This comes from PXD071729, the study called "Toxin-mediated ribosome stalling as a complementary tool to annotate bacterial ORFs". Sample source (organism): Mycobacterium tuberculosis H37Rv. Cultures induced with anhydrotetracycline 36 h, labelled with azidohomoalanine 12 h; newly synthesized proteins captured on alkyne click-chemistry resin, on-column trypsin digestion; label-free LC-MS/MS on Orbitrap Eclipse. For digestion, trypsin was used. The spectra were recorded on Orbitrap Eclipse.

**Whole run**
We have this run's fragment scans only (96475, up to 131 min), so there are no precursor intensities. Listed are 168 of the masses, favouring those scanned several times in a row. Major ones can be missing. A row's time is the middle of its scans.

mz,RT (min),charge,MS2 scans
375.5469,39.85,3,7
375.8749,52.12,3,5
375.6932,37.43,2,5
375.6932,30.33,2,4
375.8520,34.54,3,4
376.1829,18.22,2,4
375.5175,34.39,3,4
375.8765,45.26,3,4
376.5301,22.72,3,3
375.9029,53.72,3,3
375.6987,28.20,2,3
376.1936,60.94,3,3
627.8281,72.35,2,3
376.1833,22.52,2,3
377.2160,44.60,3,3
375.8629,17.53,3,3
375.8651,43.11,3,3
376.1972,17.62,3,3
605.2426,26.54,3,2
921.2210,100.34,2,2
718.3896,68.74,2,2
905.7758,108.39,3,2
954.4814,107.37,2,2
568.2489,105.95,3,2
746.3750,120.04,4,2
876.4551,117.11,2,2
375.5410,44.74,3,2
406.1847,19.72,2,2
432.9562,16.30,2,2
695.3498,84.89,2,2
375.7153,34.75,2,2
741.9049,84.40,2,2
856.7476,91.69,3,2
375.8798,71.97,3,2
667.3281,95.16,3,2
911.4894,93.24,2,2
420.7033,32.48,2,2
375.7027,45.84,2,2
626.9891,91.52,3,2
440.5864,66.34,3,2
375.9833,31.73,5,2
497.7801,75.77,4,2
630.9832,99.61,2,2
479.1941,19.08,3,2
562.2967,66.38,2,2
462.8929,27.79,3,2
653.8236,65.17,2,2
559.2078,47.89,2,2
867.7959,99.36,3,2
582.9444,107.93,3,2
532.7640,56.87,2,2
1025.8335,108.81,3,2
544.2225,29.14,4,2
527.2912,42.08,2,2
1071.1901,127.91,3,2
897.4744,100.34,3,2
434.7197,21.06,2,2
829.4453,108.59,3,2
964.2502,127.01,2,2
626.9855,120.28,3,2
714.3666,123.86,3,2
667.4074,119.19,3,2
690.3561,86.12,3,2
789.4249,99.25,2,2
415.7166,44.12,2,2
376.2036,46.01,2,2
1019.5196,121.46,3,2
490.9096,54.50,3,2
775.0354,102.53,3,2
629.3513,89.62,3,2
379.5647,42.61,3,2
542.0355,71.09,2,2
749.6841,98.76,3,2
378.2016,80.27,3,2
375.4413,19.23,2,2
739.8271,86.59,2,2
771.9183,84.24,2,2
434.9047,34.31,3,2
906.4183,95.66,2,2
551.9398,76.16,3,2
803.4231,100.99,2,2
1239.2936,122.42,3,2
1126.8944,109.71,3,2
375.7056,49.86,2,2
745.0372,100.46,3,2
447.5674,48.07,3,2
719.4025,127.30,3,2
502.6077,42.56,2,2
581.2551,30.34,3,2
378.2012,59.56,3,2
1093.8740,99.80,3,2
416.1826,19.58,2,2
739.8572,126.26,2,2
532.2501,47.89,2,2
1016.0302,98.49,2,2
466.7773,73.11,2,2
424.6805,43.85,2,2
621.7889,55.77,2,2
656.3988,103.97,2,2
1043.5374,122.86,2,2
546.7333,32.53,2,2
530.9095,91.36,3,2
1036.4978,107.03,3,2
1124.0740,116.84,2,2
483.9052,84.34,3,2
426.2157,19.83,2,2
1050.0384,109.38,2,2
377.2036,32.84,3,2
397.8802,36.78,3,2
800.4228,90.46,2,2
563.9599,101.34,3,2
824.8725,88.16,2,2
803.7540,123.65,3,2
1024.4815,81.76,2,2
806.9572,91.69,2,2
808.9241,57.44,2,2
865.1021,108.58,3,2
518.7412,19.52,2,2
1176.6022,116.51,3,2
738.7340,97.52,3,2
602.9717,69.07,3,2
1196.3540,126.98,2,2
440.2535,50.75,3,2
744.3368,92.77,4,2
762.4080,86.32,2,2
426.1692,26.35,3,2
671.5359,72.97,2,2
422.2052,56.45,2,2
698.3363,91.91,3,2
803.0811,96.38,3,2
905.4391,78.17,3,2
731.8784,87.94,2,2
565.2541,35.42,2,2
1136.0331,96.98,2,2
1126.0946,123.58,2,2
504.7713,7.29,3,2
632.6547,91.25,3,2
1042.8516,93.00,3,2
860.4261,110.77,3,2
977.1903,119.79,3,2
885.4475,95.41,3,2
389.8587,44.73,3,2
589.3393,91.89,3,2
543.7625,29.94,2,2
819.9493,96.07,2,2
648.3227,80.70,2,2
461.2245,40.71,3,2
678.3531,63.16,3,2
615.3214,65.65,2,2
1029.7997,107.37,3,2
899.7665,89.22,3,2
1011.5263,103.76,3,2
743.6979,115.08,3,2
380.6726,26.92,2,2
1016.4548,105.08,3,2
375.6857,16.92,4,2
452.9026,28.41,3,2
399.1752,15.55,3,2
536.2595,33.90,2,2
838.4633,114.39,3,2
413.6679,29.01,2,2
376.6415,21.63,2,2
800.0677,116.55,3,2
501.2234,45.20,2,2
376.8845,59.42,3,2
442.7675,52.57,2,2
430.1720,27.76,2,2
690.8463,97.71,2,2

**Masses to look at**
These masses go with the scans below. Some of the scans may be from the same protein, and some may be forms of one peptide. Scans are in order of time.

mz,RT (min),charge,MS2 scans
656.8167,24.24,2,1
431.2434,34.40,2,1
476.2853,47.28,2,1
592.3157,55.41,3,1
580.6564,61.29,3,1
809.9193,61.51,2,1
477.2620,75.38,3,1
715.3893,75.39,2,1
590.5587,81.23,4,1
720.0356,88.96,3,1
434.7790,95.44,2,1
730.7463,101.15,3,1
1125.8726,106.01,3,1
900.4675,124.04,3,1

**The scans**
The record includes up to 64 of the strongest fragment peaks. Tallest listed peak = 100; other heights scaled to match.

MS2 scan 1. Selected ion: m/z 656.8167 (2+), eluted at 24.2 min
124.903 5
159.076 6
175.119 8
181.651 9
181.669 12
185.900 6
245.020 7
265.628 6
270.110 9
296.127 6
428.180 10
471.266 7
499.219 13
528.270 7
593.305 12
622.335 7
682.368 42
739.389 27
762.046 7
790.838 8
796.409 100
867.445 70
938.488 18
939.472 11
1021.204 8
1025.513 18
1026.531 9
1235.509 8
Interpreted peaks:
  159.076 b2
  175.119 y1
  270.110 b3-H2O
  428.180 b5-H2O
  471.266 y4
  499.219 b6-H2O
  682.368 y7
  739.389 y8
  796.409 y9
  867.445 y10
  938.488 y11
  1025.513 y12
First choice: GTESAAGGPGGPAQR
Confidence: high, 99%

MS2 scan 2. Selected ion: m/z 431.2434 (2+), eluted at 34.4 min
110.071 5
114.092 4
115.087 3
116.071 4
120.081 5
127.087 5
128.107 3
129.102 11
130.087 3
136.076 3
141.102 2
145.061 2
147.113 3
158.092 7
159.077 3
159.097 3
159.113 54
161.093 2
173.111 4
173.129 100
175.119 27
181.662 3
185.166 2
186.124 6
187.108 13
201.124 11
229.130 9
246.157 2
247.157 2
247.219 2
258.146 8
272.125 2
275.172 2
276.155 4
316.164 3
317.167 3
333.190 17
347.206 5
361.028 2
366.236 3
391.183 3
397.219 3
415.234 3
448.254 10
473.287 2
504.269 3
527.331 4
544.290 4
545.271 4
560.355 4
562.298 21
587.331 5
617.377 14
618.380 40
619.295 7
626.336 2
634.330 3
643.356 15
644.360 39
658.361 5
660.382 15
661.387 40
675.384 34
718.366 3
Interpreted peaks:
  158.092 y1-NH3
  159.113 a2
  175.119 y1
  187.108 b2
  229.130 y2-NH3
  246.157 y2
  347.206 y3
  448.254 y4
  544.290 y5-H2O
  545.271 y5-NH3
  562.298 y5
  658.361 y6-NH3
  675.384 y6
First choice: SVLNTTAR
Confidence: high, 99%

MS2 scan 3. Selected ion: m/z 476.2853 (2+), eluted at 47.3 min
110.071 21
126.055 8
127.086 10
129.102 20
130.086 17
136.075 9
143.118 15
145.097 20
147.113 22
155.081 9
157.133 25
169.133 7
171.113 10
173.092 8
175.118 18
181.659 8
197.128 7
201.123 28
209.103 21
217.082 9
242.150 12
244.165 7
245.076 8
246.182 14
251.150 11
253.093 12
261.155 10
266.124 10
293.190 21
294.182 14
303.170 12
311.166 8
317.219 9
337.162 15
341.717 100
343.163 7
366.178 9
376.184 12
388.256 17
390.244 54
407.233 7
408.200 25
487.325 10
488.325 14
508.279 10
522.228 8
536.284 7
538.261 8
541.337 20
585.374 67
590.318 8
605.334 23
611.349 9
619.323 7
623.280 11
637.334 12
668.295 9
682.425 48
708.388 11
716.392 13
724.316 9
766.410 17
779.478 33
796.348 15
Interpreted peaks:
  145.097 a2
  155.081 b2-H2O
  173.092 b2
  175.118 y1
  242.150 a3
  293.190 y5++
  294.182 int(PPV)
  341.717 y6++
  390.244 y7++
  488.325 y4
  585.374 y5
  682.425 y6
  779.478 y7
First choice: TAPPPVLTR
Confidence: high, 99%
Another precursor seems to contribute: AHGAALGDDEVAAVK, 3+, precursor 475.24. Ions: y1 147.113, b2 209.103, y2 246.182, b3 266.124, y3 317.219, b4 337.162, y4 388.256, b5 408.200, y5 487.325

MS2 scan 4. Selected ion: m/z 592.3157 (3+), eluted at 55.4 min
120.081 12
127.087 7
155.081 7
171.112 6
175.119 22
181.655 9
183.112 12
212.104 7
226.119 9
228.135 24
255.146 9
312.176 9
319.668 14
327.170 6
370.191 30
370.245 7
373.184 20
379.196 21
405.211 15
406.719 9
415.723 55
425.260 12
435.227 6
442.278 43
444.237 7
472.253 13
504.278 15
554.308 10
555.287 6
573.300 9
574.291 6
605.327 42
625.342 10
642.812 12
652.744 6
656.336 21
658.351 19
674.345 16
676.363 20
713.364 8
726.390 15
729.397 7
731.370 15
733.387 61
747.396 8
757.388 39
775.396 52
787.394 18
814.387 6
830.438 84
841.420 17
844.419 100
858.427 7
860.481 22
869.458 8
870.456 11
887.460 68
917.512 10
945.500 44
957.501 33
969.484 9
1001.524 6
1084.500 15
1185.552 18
Interpreted peaks:
  127.087 int(GP-CO)
  155.081 int(GP)
  171.112 int(LG)
  175.119 y1
  212.104 int(GPG)
  226.119 int(PGA)
  373.184 b3
  379.196 b7-H2O++
  405.211 y3
  406.719 y8-H2O++
  415.723 y8++
  435.227 y9-H2O++
  444.237 y9++
  472.253 b4
  504.278 y4
  555.287 b5-H2O
  573.300 b5
  605.327 y5
  656.336 b6-H2O
  658.351 y6-H2O
  674.345 b6
  676.363 y6
  733.387 y7
  757.388 b7-H2O
  775.396 b7
  830.438 y8
  887.460 y9
  917.512 a9
  945.500 b9
First choice: RTDVTTTLGPGATVTER
Confidence: high, 99%
Another precursor seems to contribute: GGSSGFVTDQDTAELHR, 3+, precursor 592.94. Ions: y2 312.176, y3 425.260, y4 554.308, y5 625.342, y6 726.390, y7 841.420, y8 969.484, y9 1084.500, y10 1185.552

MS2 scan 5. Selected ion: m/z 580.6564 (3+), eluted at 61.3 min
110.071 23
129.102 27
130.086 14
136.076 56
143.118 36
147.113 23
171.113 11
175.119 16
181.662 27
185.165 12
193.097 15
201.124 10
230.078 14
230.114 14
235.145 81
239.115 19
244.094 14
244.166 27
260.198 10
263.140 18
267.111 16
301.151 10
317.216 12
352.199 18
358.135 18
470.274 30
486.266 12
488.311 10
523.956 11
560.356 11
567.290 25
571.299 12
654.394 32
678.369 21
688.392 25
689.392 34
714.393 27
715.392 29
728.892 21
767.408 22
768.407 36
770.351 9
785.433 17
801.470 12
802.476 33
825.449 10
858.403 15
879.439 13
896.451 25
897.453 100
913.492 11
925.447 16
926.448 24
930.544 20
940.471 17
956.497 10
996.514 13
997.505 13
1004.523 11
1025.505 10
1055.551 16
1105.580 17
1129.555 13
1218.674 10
Interpreted peaks:
  110.071 Imm-H
  129.102 y1-H2O
  130.086 y1-NH3
  143.118 a2
  147.113 y1
  171.113 b2
  260.198 y2
  486.266 y13+++
  488.311 y4
  523.956 y14+++
  678.369 y12++
  728.892 y13++
  785.433 y14++
  802.476 y7
  1004.523 y9
  1105.580 y10
  1218.674 y11
First choice: AVITHLTSDEGKVELK
Confidence: high, 99%

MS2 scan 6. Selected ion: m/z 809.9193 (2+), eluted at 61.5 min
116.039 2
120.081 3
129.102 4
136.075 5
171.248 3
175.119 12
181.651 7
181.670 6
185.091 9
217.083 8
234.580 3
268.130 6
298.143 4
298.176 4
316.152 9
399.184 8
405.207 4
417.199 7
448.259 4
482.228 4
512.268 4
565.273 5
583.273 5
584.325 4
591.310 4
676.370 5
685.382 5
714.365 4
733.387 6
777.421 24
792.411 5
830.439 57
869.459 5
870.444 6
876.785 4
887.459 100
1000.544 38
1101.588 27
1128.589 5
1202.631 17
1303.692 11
Relative to scan 4, the neutral mass is about 156.10 Da lighter. Shared peaks include that scan's y1, y3, y6, y7, y8 and y9. Moved by the same mass: that scan's b3 to 217.083 (b2 here), b4 to 316.152 (b3 here), b5 to 417.199 (b4 here).
Interpreted peaks:
  175.119 y1
  217.083 b2
  298.143 b3-H2O
  316.152 b3
  399.184 b4-H2O
  405.207 y3
  417.199 b4
  676.370 y6
  714.365 b7-H2O
  733.387 y7
  830.439 y8
  869.459 y9-H2O
  870.444 y9-NH3
  887.459 y9
  1000.544 y10
  1101.588 y11
  1202.631 y12
  1303.692 y13
First choice: TDVTTTLGPGATVTER
Confidence: high, 99%

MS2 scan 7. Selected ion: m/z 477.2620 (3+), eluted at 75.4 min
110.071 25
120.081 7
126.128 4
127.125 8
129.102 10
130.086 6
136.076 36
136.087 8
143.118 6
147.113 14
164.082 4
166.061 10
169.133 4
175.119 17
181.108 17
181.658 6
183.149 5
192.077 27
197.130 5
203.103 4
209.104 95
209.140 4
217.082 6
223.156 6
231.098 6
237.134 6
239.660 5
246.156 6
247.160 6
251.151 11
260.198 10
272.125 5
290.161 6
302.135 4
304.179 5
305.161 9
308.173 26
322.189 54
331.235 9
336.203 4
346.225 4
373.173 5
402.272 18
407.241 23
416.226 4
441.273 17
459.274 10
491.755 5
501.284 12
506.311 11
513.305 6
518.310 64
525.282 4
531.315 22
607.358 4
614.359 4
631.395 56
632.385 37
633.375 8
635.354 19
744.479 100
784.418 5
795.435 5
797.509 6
Interpreted peaks:
  110.071 Imm-H
  129.102 y1-H2O
  130.086 y1-NH3
  136.076 Imm-Y
  143.118 a2
  147.113 y1
  260.198 y2
  272.125 int(EAA)
  290.161 b3-H2O
  302.135 int(TEA)
  308.173 b3
  331.235 y3
  336.203 int(HVV)
  373.173 int(TEAA)
  402.272 y4
  407.241 b4
  506.311 b5
  513.305 y5-H2O
  531.315 y5
  607.358 a6
  614.359 y6-H2O
  635.354 b6
First choice: GIHVVEYTEAALK
Confidence: high, 99%
Another precursor seems to contribute: AHLLPVFR, 2+, precursor 476.79. Ions: y1 175.119, b2 209.104, b3 322.189, y4 518.310, b6 631.395, y6 744.479

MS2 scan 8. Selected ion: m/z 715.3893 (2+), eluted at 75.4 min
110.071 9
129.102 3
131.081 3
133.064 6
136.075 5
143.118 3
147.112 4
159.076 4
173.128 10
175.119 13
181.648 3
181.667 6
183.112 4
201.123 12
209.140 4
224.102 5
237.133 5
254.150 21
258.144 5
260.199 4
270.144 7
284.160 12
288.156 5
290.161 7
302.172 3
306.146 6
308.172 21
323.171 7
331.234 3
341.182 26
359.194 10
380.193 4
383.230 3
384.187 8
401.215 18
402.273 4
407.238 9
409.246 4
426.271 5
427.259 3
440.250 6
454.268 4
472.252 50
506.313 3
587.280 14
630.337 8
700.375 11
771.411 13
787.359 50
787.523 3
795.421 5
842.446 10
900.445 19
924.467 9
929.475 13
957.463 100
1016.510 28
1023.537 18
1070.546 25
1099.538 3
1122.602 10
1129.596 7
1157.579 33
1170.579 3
The same neutral mass as scan 7, in a different charge state and at about the same time. Recurring here: that scan's b3, b4, b5, y1, y2, y3 and y4.
Interpreted peaks:
  110.071 Imm-H
  129.102 y1-H2O
  136.075 Imm-Y
  143.118 a2
  147.112 y1
  260.199 y2
  290.161 b3-H2O
  308.172 b3
  331.234 y3
  402.273 y4
  407.238 b4
  506.313 b5
  630.337 y11++
  795.421 y7
  924.467 y8
  1023.537 y9
  1099.538 b10
  1122.602 y10
  1170.579 b11
First choice: GIHVVEYTEAALK
Confidence: high, 99%
Another precursor seems to contribute: ASISLGLAEDAPER, 2+, precursor 714.87. Ions: b2 159.076, y1 175.119, b4 359.194, y3 401.215, y4 472.252, y5 587.280, y7 787.359, y8 900.445, y9 957.463, y10 1070.546, y11 1157.579

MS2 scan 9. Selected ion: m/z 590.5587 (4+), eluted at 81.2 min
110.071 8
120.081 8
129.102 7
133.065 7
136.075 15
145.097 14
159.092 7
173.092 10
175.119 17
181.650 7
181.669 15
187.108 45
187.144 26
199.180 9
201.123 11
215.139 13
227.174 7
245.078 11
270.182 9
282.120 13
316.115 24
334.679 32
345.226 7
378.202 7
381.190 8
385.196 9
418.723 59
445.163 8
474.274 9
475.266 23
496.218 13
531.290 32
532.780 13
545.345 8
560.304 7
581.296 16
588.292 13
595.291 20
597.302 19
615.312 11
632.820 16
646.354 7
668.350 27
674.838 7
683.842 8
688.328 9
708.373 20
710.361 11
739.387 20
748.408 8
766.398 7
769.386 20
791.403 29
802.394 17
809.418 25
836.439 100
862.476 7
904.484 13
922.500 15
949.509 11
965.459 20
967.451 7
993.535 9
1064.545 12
Interpreted peaks:
  110.071 Imm-H
  145.097 int(AT-CO)
  173.092 int(AT)
  175.119 y1
  187.108 a2
  187.144 int(IT-CO)
  215.139 int(IT)
  245.078 int(ED)
  282.120 int(SGH)
  316.115 int(AED)
  334.679 y6++
  345.226 y3
  381.190 int(VSGH)
  418.723 y8++
  475.266 y9++
  496.218 b5
  531.290 y5
  532.780 y10++
  588.292 y11-H2O++
  595.291 b6
  597.302 y11++
  632.820 y12++
  668.350 y6
  674.838 y13-NH3++
  708.373 b7
  739.387 y7
  766.398 y15-H2O++
  791.403 b8-H2O
  809.418 b8
  836.439 y8
  904.484 b9-H2O
  922.500 b9
  993.535 b10
  1064.545 y10
First choice: DVSGHVITLATAEDLPAHGEAVR at M+1
Confidence: high, 99%

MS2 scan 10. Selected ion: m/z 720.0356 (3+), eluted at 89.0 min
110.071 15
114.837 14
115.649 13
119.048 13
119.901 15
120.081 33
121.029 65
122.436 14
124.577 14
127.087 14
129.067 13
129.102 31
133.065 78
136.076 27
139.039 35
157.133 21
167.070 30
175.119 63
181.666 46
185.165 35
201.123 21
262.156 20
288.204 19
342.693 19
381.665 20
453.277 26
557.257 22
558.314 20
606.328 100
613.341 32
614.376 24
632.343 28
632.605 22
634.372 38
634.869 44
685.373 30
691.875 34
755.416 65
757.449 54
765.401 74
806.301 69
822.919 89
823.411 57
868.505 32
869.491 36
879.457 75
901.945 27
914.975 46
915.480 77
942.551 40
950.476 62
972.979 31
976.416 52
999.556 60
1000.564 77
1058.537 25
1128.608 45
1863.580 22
Interpreted peaks:
  110.071 Imm-H
  120.081 Imm-F
  129.067 b2
  175.119 y1
  288.204 y2
  453.277 y8++
  691.875 y13++
  765.401 y14++
  822.919 y15++
  879.457 y16++
  914.975 y17++
  915.480 y17++ M+1
First choice: GAEAALDFGASFDGVRPHAIR at M+1
Confidence: fairly high, 90%

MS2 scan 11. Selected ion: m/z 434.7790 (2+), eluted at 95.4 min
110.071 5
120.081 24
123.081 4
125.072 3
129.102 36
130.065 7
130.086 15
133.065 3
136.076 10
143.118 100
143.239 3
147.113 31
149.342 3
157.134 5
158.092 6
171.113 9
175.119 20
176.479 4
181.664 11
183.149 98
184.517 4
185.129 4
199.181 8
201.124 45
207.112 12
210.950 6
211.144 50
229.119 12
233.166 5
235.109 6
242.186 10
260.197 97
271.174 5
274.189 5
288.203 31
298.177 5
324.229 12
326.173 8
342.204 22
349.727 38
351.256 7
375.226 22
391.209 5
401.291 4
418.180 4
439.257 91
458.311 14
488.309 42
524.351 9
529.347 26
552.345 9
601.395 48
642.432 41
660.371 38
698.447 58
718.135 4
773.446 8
Interpreted peaks:
  129.102 y1-H2O
  130.086 y1-NH3
  143.118 a2
  147.113 y1
  171.113 b2
  242.186 y2-H2O
  260.197 y2
  324.229 int(LPL)
  349.727 y6++
  375.226 y3
  439.257 int(PLLD)
  488.309 y4
  601.395 y5
  698.447 y6
First choice: GLPLLDLK
Confidence: high, 99%
Another precursor seems to contribute: DILAALVR, 2+, precursor 435.77. Ions: y1 175.119, b2 229.119, y2 274.189, b3 342.204, y4 458.311, y5 529.347, y6 642.432

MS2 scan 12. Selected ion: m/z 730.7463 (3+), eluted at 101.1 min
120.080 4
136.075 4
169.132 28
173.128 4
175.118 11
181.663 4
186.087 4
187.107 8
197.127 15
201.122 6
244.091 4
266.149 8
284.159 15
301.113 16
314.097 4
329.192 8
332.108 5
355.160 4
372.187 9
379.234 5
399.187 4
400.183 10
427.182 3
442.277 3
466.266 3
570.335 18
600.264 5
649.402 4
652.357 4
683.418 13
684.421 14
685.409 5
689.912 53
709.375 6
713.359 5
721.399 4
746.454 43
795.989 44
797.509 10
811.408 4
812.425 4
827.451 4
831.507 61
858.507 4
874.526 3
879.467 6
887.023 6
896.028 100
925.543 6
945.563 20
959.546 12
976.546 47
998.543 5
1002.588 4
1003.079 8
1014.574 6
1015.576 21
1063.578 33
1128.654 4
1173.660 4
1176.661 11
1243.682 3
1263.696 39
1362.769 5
Interpreted peaks:
  173.128 int(TV-CO)
  175.118 y1
  186.087 b3
  201.122 int(TV)
  244.091 int(GAD)
  301.113 b4
  372.187 a5
  400.183 b5
  600.264 b7
  689.912 y13++
  746.454 y14++
  795.989 y15++
  831.507 y16++
  887.023 y17-H2O++
  896.028 y17++
  925.543 y9
  945.563 y18++
  1003.079 y19++
First choice: GGADVEAVLPTVRPIVAAVAER
Confidence: fairly high, 90%

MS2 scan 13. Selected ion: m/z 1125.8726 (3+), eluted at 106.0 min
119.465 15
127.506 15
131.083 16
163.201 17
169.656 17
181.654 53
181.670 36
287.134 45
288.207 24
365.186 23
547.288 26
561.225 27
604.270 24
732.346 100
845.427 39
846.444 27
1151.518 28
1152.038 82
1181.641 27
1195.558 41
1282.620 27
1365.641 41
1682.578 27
Interpreted peaks:
  131.083 a2
  287.134 b4
  547.288 b6
  732.346 y7
  845.427 y8
  1152.038 y22++
  1195.558 y23++
  1365.641 y26++
First choice: SAGAIFVGPWSPVSLGDYC(+57.02)AGSN(+0.98)HVLPTAGC(+57.02)AR
Confidence: low, 55%
Not ruled out: SAGAIFVGPWSPVSLGDYC(+57.02)AGSNHVLPTAGC(+57.02)AR at M+1, very low, 5%

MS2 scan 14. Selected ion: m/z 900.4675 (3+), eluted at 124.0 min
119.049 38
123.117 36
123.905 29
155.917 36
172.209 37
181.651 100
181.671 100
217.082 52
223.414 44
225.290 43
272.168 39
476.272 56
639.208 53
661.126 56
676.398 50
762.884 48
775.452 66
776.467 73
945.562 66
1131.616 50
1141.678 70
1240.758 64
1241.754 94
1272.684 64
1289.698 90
Interpreted peaks:
  217.082 b2
  476.272 y4
  775.452 y7
  945.562 y9
  1131.616 y11
  1272.684 y13-NH3
  1289.698 y13
First choice: TDVYDLESALTSLGTGEAVVTVLSEK at M+2
Confidence: fairly high, 90%

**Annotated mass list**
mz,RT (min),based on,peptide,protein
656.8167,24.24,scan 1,GTESAAGGPGGPAQR,Conserved protein (I6Y0X6)
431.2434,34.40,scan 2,SVLNTTAR,Conserved protein (I6Y0X6)
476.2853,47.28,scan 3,TAPPPVLTR,hisD
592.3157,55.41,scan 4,RTDVTTTLGPGATVTER,hisD
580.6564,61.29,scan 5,AVITHLTSDEGKVELK,Conserved protein (I6Y0X6)
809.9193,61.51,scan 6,TDVTTTLGPGATVTER,hisD
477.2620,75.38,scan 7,GIHVVEYTEAALK,hisD
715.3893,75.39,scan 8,GIHVVEYTEAALK,hisD
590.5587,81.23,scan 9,DVSGHVITLATAEDLPAHGEAVR at M+1,hisD
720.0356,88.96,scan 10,GAEAALDFGASFDGVRPHAIR at M+1,hisD
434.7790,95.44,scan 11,GLPLLDLK,Conserved protein (I6Y0X6)
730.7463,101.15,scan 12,GGADVEAVLPTVRPIVAAVAER,hisD
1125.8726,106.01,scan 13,SAGAIFVGPWSPVSLGDYC(+57.02)AGSN(+0.98)HVLPTAGC(+57.02)AR (uncertain),"hisD, if the peptide is right"
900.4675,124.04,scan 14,TDVYDLESALTSLGTGEAVVTVLSEK at M+2,Conserved protein (I6Y0X6)

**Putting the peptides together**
- Scans 1, 2, 5, 11 and 14: 5 peptides of Conserved protein (Rv2510c, I6Y0X6). These scans cover residues 2-16, 175-182, 186-201, 375-400 and 511-518 of its 533 residues.
- Scans 3, 4, 6, 7, 8, 9, 10 and 12: 7 peptides of Histidinol dehydrogenase (hisD, P9WNW9). These scans cover residues 2-10, 30-72, 109-125 and 404-439 of its 444 residues. Scan 13 may belong here too.